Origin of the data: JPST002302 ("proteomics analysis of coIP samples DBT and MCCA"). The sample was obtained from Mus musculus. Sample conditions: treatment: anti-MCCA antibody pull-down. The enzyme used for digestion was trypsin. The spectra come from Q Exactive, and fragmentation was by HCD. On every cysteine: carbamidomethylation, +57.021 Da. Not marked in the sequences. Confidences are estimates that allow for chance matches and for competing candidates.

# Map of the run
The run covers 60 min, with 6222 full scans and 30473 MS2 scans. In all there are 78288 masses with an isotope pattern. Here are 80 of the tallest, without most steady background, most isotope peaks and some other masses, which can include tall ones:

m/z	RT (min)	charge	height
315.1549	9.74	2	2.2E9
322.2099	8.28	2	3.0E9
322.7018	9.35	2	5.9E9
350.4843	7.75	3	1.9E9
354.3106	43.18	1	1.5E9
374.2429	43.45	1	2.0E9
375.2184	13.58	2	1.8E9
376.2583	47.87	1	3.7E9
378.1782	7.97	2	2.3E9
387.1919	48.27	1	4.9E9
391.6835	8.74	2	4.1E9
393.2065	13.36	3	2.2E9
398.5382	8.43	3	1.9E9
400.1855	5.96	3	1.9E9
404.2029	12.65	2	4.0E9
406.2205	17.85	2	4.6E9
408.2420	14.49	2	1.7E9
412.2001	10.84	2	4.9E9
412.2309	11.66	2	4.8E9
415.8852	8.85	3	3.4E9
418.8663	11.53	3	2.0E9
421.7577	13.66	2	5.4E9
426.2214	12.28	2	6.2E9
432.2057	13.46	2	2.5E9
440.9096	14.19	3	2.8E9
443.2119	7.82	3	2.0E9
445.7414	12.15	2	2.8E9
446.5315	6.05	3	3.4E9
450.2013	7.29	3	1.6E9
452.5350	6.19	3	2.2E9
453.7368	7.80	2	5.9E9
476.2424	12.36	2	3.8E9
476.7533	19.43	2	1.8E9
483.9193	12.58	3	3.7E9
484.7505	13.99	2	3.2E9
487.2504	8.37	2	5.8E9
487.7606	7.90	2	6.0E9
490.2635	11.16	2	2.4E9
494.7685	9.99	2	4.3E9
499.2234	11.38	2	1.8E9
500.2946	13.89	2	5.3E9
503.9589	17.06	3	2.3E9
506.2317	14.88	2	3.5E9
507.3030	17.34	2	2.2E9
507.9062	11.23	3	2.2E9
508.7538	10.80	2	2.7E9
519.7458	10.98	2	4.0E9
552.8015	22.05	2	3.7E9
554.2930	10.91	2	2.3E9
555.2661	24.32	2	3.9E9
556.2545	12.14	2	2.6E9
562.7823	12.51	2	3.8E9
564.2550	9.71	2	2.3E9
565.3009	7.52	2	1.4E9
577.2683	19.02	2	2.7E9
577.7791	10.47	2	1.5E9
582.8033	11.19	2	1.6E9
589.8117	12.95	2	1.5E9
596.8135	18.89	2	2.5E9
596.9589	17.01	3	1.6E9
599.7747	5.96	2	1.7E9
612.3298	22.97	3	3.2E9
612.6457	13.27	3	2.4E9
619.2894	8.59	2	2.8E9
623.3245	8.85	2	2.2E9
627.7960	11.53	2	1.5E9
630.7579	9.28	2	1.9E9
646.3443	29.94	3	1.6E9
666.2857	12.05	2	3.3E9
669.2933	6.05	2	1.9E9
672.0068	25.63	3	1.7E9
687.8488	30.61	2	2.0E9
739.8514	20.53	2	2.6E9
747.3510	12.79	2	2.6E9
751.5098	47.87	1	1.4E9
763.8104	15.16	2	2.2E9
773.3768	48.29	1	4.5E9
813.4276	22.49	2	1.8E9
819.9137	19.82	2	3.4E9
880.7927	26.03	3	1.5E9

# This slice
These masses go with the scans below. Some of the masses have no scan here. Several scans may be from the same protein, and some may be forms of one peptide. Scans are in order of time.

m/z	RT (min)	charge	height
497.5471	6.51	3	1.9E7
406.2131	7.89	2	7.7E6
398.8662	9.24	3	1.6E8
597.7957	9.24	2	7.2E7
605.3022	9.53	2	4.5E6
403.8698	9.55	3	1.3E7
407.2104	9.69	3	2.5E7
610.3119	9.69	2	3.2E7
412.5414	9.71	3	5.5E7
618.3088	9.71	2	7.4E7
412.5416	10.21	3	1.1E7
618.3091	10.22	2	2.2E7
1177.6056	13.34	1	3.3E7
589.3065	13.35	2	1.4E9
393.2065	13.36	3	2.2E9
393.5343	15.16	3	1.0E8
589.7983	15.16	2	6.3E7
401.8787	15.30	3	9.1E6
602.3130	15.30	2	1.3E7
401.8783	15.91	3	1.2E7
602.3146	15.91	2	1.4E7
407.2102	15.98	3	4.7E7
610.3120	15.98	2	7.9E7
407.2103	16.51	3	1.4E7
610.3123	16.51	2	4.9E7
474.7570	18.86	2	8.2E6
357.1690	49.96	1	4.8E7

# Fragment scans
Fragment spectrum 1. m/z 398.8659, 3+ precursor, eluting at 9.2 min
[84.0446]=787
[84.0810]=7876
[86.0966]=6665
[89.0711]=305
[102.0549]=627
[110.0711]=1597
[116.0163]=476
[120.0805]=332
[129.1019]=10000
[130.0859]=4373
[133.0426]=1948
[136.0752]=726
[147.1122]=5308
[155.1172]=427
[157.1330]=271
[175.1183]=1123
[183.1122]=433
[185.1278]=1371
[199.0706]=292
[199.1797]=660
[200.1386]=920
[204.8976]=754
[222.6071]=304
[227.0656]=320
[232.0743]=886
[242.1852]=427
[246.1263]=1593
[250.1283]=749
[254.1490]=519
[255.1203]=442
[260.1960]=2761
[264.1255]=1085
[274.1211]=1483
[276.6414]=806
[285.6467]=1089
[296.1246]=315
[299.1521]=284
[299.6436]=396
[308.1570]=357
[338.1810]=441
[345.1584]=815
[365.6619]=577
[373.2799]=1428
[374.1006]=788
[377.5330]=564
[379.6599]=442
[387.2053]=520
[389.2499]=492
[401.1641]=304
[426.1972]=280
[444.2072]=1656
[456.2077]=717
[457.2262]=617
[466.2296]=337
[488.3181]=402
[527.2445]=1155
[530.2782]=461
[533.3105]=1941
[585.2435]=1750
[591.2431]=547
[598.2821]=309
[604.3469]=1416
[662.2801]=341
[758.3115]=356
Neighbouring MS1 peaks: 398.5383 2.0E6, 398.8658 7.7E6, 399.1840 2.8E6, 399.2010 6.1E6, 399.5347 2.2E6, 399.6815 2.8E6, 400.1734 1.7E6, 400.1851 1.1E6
Plausible peptides:
  AKQ[Deamidated]DM[Oxidation]ACLLK [secure, 98%]
Assignments: y1 147.1122, y2 260.1960, y3 373.2799, y4 533.3105, y5 604.3469, b2 200.1386, b4 444.2072, b4^2+ 222.6071, b5 591.2431, b5^2+ 296.1246, b6 662.2801, y1-18 129.1019, y1-17 130.0859, y2-18 242.1852, b2-17 183.1122, b4-18 426.1972, b5-64 527.2445, b6-64 598.2821, b7-64 758.3115, precursor-64^3+ 377.5330, int(ACL) 345.1584, int(CLL) 387.2053, imm(K-17) 84.0810, imm(L/I) 86.0966, imm(C(cam)) 133.0426

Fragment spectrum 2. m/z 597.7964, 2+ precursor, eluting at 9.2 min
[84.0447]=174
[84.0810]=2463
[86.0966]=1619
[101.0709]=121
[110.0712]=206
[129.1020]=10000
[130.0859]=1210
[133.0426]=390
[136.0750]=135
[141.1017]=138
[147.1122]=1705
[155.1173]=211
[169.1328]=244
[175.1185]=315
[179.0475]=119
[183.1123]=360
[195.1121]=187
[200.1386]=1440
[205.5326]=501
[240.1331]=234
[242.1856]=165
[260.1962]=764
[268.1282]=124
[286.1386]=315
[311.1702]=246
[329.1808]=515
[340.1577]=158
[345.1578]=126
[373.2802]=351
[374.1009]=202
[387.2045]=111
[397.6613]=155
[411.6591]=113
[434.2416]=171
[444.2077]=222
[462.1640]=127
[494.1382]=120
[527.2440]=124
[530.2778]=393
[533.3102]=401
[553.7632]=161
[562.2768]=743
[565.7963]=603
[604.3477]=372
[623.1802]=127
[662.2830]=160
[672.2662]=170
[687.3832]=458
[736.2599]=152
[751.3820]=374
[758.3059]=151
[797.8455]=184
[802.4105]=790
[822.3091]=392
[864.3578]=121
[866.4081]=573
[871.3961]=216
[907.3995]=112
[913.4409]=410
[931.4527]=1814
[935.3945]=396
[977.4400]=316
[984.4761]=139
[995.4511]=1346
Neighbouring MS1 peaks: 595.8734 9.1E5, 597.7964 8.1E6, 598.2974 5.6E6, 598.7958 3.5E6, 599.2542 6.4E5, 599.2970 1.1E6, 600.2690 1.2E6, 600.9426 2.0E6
The same neutral mass as scan 1, in a different charge state and at about the same time. The peaks in common include scan 1's b2, b4, b6, y1, y2, y3, y4 and y5.
Plausible peptides:
  AKQ[Deamidated]DM[Oxidation]ACLLK [secure, 99%]
Assignments: y1 147.1122, y2 260.1962, y3 373.2802, y4 533.3102, y5 604.3477, y6 751.3820, y7 866.4081, y8 995.4511, y9^2+ 562.2768, b2 200.1386, b3 329.1808, b4 444.2077, b6 662.2830, b7 822.3091, b7^2+ 411.6591, b8 935.3945, y1-18 129.1020, y1-17 130.0859, y2-18 242.1856, y6-64 687.3832, y7-64 802.4105, y8-64 931.4527, y8-18 977.4400, y9-64^2+ 530.2778, y9-17^2+ 553.7632, b2-17 183.1123, b3-18 311.1702, b5-64 527.2440, b8-64 871.3961, b9-64 984.4761, a8 907.3995, precursor-64^2+ 565.7963, int(ACL) 345.1578, int(CLL) 387.2045, int(DM[Oxidation]AC) 494.1382, imm(K-17) 84.0810, imm(L/I) 86.0966, imm(C(cam)) 133.0426

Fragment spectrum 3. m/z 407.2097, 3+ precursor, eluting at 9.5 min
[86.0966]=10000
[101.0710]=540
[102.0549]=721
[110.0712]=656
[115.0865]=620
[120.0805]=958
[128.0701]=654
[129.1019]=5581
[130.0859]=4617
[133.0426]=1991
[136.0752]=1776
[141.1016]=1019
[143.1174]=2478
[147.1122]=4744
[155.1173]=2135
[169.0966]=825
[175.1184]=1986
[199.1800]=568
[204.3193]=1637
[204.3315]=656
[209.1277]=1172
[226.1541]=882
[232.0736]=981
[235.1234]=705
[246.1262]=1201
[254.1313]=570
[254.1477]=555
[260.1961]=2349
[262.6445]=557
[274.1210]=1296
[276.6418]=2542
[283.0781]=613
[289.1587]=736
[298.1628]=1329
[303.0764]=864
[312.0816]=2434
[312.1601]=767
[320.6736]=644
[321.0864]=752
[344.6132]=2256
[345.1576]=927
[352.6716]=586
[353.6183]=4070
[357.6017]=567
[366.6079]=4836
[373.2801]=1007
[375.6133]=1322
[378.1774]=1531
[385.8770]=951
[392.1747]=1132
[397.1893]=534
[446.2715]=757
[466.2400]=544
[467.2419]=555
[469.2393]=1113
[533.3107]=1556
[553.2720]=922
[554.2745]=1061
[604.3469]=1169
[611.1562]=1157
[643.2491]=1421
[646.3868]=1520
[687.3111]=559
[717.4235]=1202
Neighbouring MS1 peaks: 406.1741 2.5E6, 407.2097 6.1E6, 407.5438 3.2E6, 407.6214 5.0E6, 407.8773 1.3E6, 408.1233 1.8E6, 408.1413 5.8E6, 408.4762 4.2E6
Relative to scan 2, the neutral mass is about 25.03 Da heavier. Shared peaks include scan 2's y1, y2, y3, y4 and y5. Shifted by that mass: scan 2's b4 to 469.2393, b6 to 687.3111.
Plausible peptides:
  [Delta:H(2)C(2)]-AKQDM[Oxidation]ACLLK [probable, 85%]
  other [outside chance, 15%]
Assignments: y1 147.1122, y2 260.1961, y3 373.2801, y4 533.3107, y5 604.3469, b2 226.1541, b4 469.2393, b4^2+ 235.1234, b6 687.3111, y1-18 129.1019, y1-17 130.0859, y9-17^2+ 553.2720, b2-17 209.1277, b3-17^2+ 169.0966, precursor-64^3+ 385.8770, int(ACL) 345.1576, imm(L/I) 86.0966, imm(Q) 101.0710, imm(C(cam)) 133.0426

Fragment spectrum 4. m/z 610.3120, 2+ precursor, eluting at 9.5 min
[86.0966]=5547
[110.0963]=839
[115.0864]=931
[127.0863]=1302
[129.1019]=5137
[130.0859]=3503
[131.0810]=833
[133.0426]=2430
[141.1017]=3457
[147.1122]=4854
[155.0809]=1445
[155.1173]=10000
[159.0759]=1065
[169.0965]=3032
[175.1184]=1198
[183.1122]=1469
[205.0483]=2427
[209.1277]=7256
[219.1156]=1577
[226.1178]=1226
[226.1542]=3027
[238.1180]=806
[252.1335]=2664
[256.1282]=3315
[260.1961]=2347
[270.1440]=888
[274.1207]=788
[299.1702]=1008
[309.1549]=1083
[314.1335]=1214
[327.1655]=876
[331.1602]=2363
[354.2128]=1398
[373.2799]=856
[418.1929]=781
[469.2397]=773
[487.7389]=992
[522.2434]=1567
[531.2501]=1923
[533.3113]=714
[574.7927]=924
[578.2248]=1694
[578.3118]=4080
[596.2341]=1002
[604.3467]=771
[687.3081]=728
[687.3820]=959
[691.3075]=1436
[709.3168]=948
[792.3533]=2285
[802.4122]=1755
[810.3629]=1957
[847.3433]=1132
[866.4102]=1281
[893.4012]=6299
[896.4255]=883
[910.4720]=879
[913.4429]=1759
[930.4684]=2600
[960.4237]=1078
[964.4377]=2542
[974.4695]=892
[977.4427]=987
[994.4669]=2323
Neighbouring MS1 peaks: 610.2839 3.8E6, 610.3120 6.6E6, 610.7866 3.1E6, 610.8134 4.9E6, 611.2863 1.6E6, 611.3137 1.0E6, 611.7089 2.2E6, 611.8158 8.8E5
Same neutral mass as scan 3, in a different charge state and at about the same time. Recurring here: scan 3's b2, b4, b6, y1, y2, y3, y4 and y5.
Plausible peptides:
  [Delta:H(2)C(2)]-AKQDM[Oxidation]ACLLK [probable, 85%]
  other [outside chance, 15%]
Assignments: y1 147.1122, y2 260.1961, y3 373.2799, y4 533.3113, y5 604.3467, y7 866.4102, y8 994.4669, b2 226.1542, b3 354.2128, b4 469.2397, b6 687.3081, b7 847.3433, b8 960.4237, y1-18 129.1019, y1-17 130.0859, y6-64 687.3820, y7-64 802.4122, y8-64 930.4684, y8-17 977.4427, b2-17 209.1277, b8-64 896.4255, precursor-64^2+ 578.3118, imm(L/I) 86.0966, imm(C(cam)) 133.0426

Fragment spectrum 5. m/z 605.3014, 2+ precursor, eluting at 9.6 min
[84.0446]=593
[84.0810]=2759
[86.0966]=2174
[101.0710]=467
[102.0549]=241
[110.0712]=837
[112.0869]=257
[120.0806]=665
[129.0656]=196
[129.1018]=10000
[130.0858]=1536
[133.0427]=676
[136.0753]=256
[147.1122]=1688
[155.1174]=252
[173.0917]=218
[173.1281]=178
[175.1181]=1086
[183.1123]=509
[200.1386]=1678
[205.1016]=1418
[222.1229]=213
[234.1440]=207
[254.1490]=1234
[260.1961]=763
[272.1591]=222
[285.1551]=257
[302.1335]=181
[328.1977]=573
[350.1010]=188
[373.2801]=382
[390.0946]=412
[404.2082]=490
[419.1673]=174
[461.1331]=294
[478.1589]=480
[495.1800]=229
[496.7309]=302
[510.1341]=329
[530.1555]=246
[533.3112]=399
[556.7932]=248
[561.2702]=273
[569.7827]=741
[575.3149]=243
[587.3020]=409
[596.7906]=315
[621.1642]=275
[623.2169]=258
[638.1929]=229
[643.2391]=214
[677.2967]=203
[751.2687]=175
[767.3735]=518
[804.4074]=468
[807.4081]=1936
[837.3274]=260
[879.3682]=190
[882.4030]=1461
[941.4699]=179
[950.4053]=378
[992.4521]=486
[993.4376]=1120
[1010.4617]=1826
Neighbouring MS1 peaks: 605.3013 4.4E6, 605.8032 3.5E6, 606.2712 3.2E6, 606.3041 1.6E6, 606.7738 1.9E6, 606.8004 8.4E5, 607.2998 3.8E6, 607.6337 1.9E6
Compared with scan 3, this peptide measures about 10.02 Da lighter. The peaks in common include scan 3's y1, y2, y3 and y4. Shifted by that mass: that scan's b6 to 677.2967.
Plausible peptides:
  AKQDM[Dioxidation]ACLLK [probable, 90%]
Assignments: y1 147.1122, y2 260.1961, y3 373.2801, y4 533.3112, y6 767.3735, y7 882.4030, y8 1010.4617, y9^2+ 569.7827, b2 200.1386, b3 328.1977, b6 677.2967, b7 837.3274, b7^2+ 419.1673, b8 950.4053, y1-18 129.1018, y1-17 130.0858, y8-18 992.4521, y8-17 993.4376, y8-18^2+ 496.7309, y9-17^2+ 561.2702, b2-17 183.1123, precursor-17^2+ 596.7906, int(DM[Dioxidation]A) 350.1010, int(QDM[Dioxidation]A) 478.1589, int(DM[Dioxidation]AC) 510.1341, imm(Q-17) 84.0446, imm(K-17) 84.0810, imm(L/I) 86.0966, imm(Q) 101.0710, imm(C(cam)) 133.0427

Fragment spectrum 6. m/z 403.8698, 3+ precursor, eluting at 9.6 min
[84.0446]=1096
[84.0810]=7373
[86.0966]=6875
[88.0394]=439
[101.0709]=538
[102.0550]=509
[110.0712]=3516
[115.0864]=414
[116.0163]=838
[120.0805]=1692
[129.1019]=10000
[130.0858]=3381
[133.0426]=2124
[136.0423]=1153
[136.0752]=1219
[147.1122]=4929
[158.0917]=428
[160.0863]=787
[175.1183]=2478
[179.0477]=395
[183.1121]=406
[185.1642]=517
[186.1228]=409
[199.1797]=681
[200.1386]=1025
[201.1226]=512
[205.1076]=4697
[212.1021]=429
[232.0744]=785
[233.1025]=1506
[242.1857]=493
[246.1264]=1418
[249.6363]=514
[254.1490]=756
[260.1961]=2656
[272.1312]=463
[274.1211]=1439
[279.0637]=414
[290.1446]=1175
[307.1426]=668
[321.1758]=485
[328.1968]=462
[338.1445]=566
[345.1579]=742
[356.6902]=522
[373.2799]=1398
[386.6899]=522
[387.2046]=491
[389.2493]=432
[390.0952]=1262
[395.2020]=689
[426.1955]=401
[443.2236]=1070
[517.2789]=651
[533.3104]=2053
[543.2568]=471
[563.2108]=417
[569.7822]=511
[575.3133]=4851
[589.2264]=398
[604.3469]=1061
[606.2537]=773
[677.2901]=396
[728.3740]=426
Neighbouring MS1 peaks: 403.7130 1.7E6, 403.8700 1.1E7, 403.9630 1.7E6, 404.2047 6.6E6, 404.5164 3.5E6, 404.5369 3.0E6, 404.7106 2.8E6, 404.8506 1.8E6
The same neutral mass as scan 5, in a different charge state and at about the same time. The peaks in common include scan 5's b2, b3, b6, y1, y2, y3, y4 and y9^2+.
Plausible peptides:
  AKQDM[Dioxidation]ACLLK [probable, 90%]
Assignments: y1 147.1122, y2 260.1961, y3 373.2799, y4 533.3104, y5 604.3469, y9^2+ 569.7822, b2 200.1386, b3 328.1968, b4 443.2236, b5 606.2537, b6 677.2901, y1-18 129.1019, y1-17 130.0858, y2-18 242.1857, b2-17 183.1121, b4-17 426.1955, b5-17 589.2264, int(ACL) 345.1579, int(CLL) 387.2046, imm(Q-17) 84.0446, imm(K-17) 84.0810, imm(L/I) 86.0966, imm(D) 88.0394, imm(Q) 101.0709, imm(C(cam)) 133.0426

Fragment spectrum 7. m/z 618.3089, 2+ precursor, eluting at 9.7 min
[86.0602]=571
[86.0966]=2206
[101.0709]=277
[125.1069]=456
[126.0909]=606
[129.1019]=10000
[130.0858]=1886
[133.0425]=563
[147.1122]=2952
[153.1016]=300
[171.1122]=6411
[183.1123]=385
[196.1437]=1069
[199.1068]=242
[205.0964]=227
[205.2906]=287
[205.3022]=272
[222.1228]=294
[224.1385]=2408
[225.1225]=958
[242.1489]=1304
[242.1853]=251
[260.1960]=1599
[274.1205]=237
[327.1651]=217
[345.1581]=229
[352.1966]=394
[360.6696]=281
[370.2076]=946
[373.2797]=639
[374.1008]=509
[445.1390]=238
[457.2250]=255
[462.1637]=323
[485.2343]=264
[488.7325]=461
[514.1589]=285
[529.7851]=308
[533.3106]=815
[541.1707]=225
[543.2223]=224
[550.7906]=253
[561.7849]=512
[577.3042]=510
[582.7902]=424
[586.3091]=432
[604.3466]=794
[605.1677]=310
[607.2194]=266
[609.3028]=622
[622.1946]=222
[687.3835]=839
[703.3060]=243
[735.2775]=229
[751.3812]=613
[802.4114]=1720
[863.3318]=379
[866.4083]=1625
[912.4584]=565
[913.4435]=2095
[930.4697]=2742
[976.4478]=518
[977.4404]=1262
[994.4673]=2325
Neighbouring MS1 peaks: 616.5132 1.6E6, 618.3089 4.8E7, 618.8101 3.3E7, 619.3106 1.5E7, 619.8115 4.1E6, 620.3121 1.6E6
Relative to scan 4, the neutral mass is about 15.99 Da heavier. Recurring here: scan 4's y1, y2, y3, y4, y5, y7 and y8. Moved by the same mass: scan 4's b2 to 242.1489, b3 to 370.2076, b4 to 485.2343, b6 to 703.3060, b7 to 863.3318.
Plausible peptides:
  [Acetyl]-AKQDM[Oxidation]ACLLK [probable, 85%]
  other [outside chance, 15%]
Assignments: y1 147.1122, y2 260.1960, y3 373.2797, y4 533.3106, y5 604.3466, y6 751.3812, y7 866.4083, y8 994.4673, y9^2+ 561.7849, b2 242.1489, b3 370.2076, b4 485.2343, b6 703.3060, b7 863.3318, y1-18 129.1019, y1-17 130.0858, y2-18 242.1853, y6-64 687.3835, y7-64 802.4114, y8-64 930.4697, y8-18 976.4478, y8-17 977.4404, y8-18^2+ 488.7325, y9-64^2+ 529.7851, b2-18 224.1385, b2-17 225.1225, b3-18 352.1966, a1 86.0602, precursor-64^2+ 586.3091, precursor-18^2+ 609.3028, int(CL) 274.1205, int(ACL) 345.1581, int(QDM[Oxidation]A) 462.1637, imm(L/I) 86.0966, imm(Q) 101.0709, imm(C(cam)) 133.0425

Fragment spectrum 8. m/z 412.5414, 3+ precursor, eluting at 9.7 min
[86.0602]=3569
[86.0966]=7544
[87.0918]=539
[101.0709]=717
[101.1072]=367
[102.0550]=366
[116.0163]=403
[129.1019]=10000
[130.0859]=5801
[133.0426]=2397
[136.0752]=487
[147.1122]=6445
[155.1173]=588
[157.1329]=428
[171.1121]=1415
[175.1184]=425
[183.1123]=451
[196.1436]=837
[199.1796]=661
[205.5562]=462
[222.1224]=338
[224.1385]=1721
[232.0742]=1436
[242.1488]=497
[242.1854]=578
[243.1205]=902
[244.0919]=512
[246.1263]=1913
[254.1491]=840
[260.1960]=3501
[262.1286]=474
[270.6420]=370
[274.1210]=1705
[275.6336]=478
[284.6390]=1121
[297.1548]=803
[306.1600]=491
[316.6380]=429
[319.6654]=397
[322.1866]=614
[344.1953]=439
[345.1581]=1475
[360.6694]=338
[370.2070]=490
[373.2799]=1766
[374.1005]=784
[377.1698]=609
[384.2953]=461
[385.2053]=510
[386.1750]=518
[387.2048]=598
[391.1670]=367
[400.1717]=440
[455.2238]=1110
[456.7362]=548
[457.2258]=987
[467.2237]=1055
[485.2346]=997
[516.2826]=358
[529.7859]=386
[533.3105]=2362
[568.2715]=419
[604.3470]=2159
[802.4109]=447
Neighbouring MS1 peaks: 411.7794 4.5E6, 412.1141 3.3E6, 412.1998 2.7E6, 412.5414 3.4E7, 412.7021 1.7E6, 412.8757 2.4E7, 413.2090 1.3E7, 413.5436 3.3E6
The same neutral mass as scan 7, at another charge and at about the same time. Shared peaks include that scan's b2, b3, b4, y1, y2, y3, y4 and y5.
Plausible peptides:
  [Acetyl]-AKQDM[Oxidation]ACLLK [probable, 90%]
Assignments: y1 147.1122, y2 260.1960, y3 373.2799, y4 533.3105, y5 604.3470, b2 242.1488, b3 370.2070, b4 485.2346, b4^2+ 243.1205, b5^2+ 316.6380, y1-18 129.1019, y1-17 130.0859, y2-18 242.1854, y4-17 516.2826, y7-64 802.4109, b2-18 224.1385, b4-18 467.2237, b5-64 568.2715, a1 86.0602, int(AC) 232.0742, int(QD) 244.0919, int(CL-28) 246.1263, int(CL) 274.1210, int(ACL) 345.1581, int(CLL) 387.2048, imm(L/I) 86.0966, imm(Q) 101.0709, imm(K) 101.1072, imm(C(cam)) 133.0426

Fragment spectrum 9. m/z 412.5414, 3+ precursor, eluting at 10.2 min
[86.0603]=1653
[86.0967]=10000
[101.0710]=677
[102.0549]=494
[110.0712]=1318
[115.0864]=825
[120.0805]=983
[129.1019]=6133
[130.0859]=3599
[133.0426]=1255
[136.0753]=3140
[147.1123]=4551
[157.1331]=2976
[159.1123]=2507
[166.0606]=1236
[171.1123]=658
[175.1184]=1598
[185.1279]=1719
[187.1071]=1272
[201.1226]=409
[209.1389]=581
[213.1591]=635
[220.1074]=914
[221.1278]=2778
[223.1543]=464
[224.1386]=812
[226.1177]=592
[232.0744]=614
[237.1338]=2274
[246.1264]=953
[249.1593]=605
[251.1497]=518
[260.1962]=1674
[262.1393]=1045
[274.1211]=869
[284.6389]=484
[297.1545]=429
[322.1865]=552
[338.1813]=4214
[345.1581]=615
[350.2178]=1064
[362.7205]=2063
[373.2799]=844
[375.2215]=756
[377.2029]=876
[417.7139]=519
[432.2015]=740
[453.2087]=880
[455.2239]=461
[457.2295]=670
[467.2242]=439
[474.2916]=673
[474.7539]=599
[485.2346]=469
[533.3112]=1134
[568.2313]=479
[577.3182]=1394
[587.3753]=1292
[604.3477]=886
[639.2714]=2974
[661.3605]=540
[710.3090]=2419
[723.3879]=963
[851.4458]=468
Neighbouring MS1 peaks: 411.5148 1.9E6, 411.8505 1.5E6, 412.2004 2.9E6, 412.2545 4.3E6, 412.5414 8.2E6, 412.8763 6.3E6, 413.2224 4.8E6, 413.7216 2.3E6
The same precursor as scan 8. Recurring here: that scan's b4, y1, y2, y3, y4 and y5.
Plausible peptides:
  [Acetyl]-AKQDM[Oxidation]ACLLK [probable, 85%]
  other [outside chance, 15%]
Assignments: y1 147.1123, y2 260.1962, y3 373.2799, y4 533.3112, y5 604.3477, b4 485.2346, y1-18 129.1019, y1-17 130.0859, b2-18 224.1386, b4-18 467.2242, a1 86.0603, int(ACL) 345.1581, imm(L/I) 86.0967, imm(Q) 101.0710, imm(C(cam)) 133.0426

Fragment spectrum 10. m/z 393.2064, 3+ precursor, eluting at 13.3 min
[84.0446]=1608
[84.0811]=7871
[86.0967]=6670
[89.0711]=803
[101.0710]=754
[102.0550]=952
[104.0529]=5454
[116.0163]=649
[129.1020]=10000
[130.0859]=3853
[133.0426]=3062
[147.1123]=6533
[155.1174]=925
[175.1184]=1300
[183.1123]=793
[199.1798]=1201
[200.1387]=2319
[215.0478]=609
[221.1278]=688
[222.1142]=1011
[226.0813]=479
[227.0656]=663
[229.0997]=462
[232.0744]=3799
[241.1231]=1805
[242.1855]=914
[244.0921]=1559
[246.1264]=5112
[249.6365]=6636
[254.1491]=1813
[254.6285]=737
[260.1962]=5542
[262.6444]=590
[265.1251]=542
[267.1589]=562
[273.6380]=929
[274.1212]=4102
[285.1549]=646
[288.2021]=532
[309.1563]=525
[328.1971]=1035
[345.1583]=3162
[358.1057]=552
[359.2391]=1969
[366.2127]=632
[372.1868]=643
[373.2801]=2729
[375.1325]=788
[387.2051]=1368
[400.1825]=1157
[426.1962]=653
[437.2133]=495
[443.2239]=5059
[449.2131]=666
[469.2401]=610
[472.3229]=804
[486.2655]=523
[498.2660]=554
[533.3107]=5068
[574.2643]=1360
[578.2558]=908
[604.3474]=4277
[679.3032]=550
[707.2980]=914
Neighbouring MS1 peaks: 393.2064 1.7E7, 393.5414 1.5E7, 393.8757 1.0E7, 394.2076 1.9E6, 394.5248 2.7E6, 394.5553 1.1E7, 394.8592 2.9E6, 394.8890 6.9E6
Compared with scan 6, the neutral mass is about 31.99 Da lighter. The peaks in common include scan 6's b2, b3, b4, y1, y2, y3, y4 and y5. Shifted by that mass: that scan's b5 to 574.2643.
Plausible peptides:
  AKQDMACLLK [secure, 99%]
Assignments: y1 147.1123, y2 260.1962, y3 373.2801, y4 533.3107, y4^2+ 267.1589, y5 604.3474, b2 200.1387, b3 328.1971, b4 443.2239, b4^2+ 222.1142, b5 574.2643, y1-18 129.1020, y1-17 130.0859, y2-18 242.1855, b2-17 183.1123, b4-17 426.1962, precursor-18^3+ 387.2051, int(AC) 232.0744, int(QD) 244.0921, int(CL-28) 246.1264, int(CL) 274.1212, int(ACL) 345.1583, int(KQD) 372.1868, int(QDM) 375.1325, imm(Q-17) 84.0446, imm(K-17) 84.0811, imm(L/I) 86.0967, imm(Q) 101.0710, imm(M) 104.0529, imm(C(cam)) 133.0426

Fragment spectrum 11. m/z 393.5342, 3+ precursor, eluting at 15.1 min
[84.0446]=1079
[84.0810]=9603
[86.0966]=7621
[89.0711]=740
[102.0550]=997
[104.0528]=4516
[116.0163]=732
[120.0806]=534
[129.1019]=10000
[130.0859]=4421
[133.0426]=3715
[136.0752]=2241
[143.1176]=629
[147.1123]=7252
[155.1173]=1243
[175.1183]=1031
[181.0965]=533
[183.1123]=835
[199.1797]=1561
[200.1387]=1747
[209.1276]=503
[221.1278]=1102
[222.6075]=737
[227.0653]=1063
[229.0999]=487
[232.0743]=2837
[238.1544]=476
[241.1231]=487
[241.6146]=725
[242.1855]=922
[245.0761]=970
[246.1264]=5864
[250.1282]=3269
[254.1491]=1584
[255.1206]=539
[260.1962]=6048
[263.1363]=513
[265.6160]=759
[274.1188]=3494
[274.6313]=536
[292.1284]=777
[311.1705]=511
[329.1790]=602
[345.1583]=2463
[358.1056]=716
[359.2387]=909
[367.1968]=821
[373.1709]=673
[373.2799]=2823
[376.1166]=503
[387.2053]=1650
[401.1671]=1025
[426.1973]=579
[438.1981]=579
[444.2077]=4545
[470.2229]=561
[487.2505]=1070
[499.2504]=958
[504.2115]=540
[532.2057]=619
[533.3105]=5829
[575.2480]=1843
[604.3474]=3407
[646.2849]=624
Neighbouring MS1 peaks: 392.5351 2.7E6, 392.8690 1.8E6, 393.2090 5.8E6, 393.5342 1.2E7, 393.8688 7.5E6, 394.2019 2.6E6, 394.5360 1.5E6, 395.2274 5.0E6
Relative to scan 10, this peptide measures about 0.98 Da heavier. Recurring here: that scan's b2, y1, y2, y3, y4 and y5. Shifted by that mass, divided by the ion's charge: that scan's b3 to 329.1790, b4 to 444.2077, b4^2+ to 222.6075, b5 to 575.2480.
Plausible peptides:
  AKQ[Deamidated]DMACLLK [secure, 99%]
Assignments: y1 147.1123, y2 260.1962, y3 373.2799, y4 533.3105, y5 604.3474, b2 200.1387, b3 329.1790, b4 444.2077, b4^2+ 222.6075, b5 575.2480, b6 646.2849, y1-18 129.1019, y1-17 130.0859, y2-18 242.1855, b2-17 183.1123, b3-18 311.1705, b4-18 426.1973, int(AC) 232.0743, int(Q[Deamidated]D) 245.0761, int(CL-28) 246.1264, int(CL) 274.1188, int(ACL) 345.1583, int(KQ[Deamidated]D) 373.1709, int(Q[Deamidated]DM) 376.1166, int(CLL) 387.2053, int(KQ[Deamidated]DM) 504.2115, imm(K-17) 84.0810, imm(L/I) 86.0966, imm(M) 104.0528, imm(C(cam)) 133.0426

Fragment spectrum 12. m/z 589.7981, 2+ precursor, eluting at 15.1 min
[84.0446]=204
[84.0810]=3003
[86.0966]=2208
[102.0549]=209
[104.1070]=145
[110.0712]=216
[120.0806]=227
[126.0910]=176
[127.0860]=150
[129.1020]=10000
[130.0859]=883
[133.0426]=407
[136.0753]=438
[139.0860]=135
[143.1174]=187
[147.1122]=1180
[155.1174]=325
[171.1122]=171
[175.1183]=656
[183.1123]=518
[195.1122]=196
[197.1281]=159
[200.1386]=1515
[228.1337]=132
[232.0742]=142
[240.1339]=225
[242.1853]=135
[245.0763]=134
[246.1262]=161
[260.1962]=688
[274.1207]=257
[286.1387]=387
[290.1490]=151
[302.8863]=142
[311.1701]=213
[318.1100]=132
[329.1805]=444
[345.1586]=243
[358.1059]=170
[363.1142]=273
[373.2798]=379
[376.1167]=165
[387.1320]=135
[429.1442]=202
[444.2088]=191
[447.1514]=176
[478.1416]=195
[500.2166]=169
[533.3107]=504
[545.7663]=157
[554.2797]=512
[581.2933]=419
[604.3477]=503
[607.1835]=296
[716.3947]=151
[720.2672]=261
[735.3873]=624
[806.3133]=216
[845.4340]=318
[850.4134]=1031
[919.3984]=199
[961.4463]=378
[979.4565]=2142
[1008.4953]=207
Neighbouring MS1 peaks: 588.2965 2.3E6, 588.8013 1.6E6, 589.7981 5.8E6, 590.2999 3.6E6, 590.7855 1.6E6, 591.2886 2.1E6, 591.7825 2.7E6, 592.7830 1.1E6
The same neutral mass as scan 11, in a different charge state and at about the same time. Shared peaks include that scan's b2, b3, b4, y1, y2, y3, y4 and y5.
Plausible peptides:
  AKQ[Deamidated]DMACLLK [secure, 99%]
Assignments: y1 147.1122, y2 260.1962, y3 373.2798, y4 533.3107, y5 604.3477, y6 735.3873, y7 850.4134, y8 979.4565, y9^2+ 554.2797, b2 200.1386, b3 329.1805, b4 444.2088, b7 806.3133, b8 919.3984, y1-18 129.1020, y1-17 130.0859, y2-18 242.1853, y8-18 961.4463, y9-17^2+ 545.7663, b2-17 183.1123, b3-18 311.1701, int(AC) 232.0742, int(Q[Deamidated]D) 245.0763, int(CL-28) 246.1262, int(CL) 274.1207, int(DMA) 318.1100, int(ACL) 345.1586, int(MAC) 363.1142, int(Q[Deamidated]DM) 376.1167, int(Q[Deamidated]DMA) 447.1514, int(DMAC) 478.1416, imm(K-17) 84.0810, imm(L/I) 86.0966, imm(C(cam)) 133.0426

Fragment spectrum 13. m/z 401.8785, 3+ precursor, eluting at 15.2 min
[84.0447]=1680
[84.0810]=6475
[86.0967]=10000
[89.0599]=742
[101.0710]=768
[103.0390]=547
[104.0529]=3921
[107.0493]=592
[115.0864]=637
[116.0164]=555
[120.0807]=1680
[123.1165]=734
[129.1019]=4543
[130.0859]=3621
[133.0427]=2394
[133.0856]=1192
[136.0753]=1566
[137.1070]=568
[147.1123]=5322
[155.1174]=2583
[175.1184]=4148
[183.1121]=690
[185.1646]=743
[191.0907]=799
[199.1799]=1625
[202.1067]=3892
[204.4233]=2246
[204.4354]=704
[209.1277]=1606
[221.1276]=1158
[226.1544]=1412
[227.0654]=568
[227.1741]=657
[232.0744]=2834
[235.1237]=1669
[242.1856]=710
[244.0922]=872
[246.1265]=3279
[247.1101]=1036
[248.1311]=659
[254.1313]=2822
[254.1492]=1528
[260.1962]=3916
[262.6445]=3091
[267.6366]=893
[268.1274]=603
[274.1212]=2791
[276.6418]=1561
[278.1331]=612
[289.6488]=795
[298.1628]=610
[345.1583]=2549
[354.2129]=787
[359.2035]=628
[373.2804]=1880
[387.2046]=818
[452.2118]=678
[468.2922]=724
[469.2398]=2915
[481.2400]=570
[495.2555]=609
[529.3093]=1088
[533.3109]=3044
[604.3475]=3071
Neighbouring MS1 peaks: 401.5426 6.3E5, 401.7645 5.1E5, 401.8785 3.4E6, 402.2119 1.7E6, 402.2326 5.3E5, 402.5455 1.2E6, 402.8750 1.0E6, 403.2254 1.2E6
Against scan 3, the neutral mass is about 15.99 Da lighter. Shared peaks include that scan's b2, b4, b4^2+, y1, y2, y3, y4 and y5.
Plausible peptides:
  [Delta:H(2)C(2)]-AKQDMACLLK [probable, 85%]
  other [outside chance, 15%]
Assignments: y1 147.1123, y2 260.1962, y3 373.2804, y4 533.3109, y5 604.3475, b2 226.1544, b3 354.2129, b4 469.2398, b4^2+ 235.1237, y1-18 129.1019, y1-17 130.0859, y2-18 242.1856, b2-17 209.1277, b4-17 452.2118, int(ACL) 345.1583, int(CLL) 387.2046, imm(Q-17) 84.0447, imm(K-17) 84.0810, imm(L/I) 86.0967, imm(Q) 101.0710, imm(M) 104.0529, imm(C(cam)) 133.0427

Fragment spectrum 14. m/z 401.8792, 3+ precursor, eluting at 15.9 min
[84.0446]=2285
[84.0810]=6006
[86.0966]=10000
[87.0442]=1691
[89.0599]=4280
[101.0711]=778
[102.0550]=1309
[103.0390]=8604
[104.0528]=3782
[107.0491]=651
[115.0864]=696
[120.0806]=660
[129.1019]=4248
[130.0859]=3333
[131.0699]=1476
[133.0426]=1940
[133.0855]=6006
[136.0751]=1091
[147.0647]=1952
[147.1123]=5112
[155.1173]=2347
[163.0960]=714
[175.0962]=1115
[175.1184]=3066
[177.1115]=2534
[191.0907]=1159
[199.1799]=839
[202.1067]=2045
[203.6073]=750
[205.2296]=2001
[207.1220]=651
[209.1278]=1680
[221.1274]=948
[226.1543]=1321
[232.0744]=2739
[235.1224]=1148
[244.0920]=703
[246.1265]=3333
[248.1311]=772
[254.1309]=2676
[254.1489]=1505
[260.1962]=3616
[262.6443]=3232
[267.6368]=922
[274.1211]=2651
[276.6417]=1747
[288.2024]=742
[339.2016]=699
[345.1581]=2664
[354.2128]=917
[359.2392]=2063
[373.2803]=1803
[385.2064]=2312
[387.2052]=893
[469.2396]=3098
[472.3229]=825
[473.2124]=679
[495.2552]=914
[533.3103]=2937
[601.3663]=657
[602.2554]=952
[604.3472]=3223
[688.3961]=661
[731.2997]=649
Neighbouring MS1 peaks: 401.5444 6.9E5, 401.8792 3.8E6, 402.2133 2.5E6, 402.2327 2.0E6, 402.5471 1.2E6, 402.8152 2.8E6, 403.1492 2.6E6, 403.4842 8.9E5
Same precursor as scan 13. Recurring here: that scan's b3, b4, b4^2+, y1, y2, y3, y4 and y5.
Plausible peptides:
  [Delta:H(2)C(2)]-AKQDMACLLK [probable, 85%]
  other [outside chance, 15%]
Assignments: y1 147.1123, y2 260.1962, y3 373.2803, y4 533.3103, y5 604.3472, b2 226.1543, b3 354.2128, b4 469.2396, b4^2+ 235.1224, y1-18 129.1019, y1-17 130.0859, b2-17 209.1278, int(ACL) 345.1581, int(CLL) 387.2052, imm(Q-17) 84.0446, imm(K-17) 84.0810, imm(L/I) 86.0966, imm(Q) 101.0711, imm(M) 104.0528, imm(C(cam)) 133.0426

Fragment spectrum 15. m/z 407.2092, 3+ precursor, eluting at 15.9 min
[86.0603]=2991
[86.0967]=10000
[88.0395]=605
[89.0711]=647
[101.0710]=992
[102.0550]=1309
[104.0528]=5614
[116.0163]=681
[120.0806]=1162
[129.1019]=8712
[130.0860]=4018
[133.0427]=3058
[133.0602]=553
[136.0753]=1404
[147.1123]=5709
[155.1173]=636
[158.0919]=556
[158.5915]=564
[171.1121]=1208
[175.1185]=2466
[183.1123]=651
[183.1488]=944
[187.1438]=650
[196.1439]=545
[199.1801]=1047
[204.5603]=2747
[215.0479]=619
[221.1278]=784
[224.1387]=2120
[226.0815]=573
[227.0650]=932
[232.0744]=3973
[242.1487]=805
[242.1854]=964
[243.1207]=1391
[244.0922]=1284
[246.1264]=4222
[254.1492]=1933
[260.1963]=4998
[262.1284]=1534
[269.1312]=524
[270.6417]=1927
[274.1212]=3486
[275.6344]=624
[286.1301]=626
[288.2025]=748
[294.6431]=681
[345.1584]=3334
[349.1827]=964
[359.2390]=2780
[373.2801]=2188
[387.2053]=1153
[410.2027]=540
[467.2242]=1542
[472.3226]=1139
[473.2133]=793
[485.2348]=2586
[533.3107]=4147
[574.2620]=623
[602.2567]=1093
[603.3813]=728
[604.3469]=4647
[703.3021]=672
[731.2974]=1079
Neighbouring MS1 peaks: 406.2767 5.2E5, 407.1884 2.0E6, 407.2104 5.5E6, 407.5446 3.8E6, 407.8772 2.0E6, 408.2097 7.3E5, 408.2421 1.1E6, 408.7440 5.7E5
Compared with scan 8, this peptide measures about 16.00 Da lighter. Shared peaks include scan 8's b2, b4, b4^2+, y1, y2, y3, y4 and y5.
Plausible peptides:
  [Acetyl]-AKQDMACLLK [probable, 85%]
  other [outside chance, 15%]
Assignments: y1 147.1123, y2 260.1963, y3 373.2801, y3^2+ 187.1438, y4 533.3107, y5 604.3469, b2 242.1487, b4 485.2348, b4^2+ 243.1207, y1-18 129.1019, y1-17 130.0860, y2-18 242.1854, b2-18 224.1387, b4-18 467.2242, a1 86.0603, int(AC) 232.0744, int(QD) 244.0922, int(CL-28) 246.1264, int(CL) 274.1212, int(ACL) 345.1584, int(CLL) 387.2053, imm(L/I) 86.0967, imm(D) 88.0395, imm(Q) 101.0710, imm(M) 104.0528, imm(C(cam)) 133.0427

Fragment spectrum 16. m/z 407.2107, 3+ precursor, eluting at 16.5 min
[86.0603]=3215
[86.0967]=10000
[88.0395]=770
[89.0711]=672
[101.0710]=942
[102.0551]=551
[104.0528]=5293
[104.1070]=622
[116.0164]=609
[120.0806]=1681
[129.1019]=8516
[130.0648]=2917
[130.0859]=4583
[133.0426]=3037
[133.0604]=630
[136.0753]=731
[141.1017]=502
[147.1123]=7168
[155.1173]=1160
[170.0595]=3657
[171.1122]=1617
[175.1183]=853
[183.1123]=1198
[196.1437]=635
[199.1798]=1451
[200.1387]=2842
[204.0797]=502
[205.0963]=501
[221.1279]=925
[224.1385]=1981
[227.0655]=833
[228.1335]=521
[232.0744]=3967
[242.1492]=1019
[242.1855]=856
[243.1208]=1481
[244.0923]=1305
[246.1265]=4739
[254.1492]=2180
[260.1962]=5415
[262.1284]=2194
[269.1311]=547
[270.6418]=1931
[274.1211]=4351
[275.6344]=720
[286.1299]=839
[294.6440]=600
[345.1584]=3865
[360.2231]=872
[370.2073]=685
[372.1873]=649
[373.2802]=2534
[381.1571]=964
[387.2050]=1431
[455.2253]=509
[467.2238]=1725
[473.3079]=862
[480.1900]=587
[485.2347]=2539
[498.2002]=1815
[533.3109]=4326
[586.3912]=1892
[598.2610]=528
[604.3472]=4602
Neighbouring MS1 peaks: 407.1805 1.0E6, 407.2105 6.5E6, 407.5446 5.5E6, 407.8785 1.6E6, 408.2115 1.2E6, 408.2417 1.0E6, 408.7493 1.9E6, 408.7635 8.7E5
The same precursor as scan 15. The peaks in common include that scan's b2, b4, b4^2+, y1, y2, y3, y4 and y5.
Plausible peptides:
  [Acetyl]-AKQDMACLLK [probable, 85%]
  other [outside chance, 15%]
Assignments: y1 147.1123, y2 260.1962, y3 373.2802, y4 533.3109, y5 604.3472, b2 242.1492, b3 370.2073, b4 485.2347, b4^2+ 243.1208, y1-18 129.1019, y1-17 130.0859, y2-18 242.1855, b2-18 224.1385, b4-18 467.2238, b5-18 598.2610, a1 86.0603, int(AC-28) 204.0797, int(AC) 232.0744, int(QD) 244.0923, int(CL-28) 246.1265, int(CL) 274.1211, int(ACL) 345.1584, int(KQD) 372.1873, int(CLL) 387.2050, imm(L/I) 86.0967, imm(D) 88.0395, imm(Q) 101.0710, imm(M) 104.0528, imm(C(cam)) 133.0426

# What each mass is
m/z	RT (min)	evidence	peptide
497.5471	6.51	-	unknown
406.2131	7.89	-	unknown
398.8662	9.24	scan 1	AKQ[Deamidated]DM[Oxidation]ACLLK
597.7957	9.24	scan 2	AKQ[Deamidated]DM[Oxidation]ACLLK
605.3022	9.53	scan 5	AKQDM[Dioxidation]ACLLK
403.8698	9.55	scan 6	AKQDM[Dioxidation]ACLLK
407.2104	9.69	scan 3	[Delta:H(2)C(2)]-AKQDM[Oxidation]ACLLK
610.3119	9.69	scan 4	[Delta:H(2)C(2)]-AKQDM[Oxidation]ACLLK
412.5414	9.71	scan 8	[Acetyl]-AKQDM[Oxidation]ACLLK
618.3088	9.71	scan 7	[Acetyl]-AKQDM[Oxidation]ACLLK
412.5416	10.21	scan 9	[Acetyl]-AKQDM[Oxidation]ACLLK
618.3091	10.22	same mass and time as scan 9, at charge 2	[Acetyl]-AKQDM[Oxidation]ACLLK
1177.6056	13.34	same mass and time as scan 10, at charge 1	AKQDMACLLK
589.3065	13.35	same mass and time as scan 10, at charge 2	AKQDMACLLK
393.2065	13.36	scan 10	AKQDMACLLK
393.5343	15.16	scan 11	AKQ[Deamidated]DMACLLK
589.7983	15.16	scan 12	AKQ[Deamidated]DMACLLK
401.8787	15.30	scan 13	[Delta:H(2)C(2)]-AKQDMACLLK
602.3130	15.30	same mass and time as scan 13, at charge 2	[Delta:H(2)C(2)]-AKQDMACLLK
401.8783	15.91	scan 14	[Delta:H(2)C(2)]-AKQDMACLLK
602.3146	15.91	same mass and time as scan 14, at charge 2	[Delta:H(2)C(2)]-AKQDMACLLK
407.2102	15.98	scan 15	[Acetyl]-AKQDMACLLK
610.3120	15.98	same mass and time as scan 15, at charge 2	[Acetyl]-AKQDMACLLK
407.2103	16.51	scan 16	[Acetyl]-AKQDMACLLK
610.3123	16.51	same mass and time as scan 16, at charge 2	[Acetyl]-AKQDMACLLK
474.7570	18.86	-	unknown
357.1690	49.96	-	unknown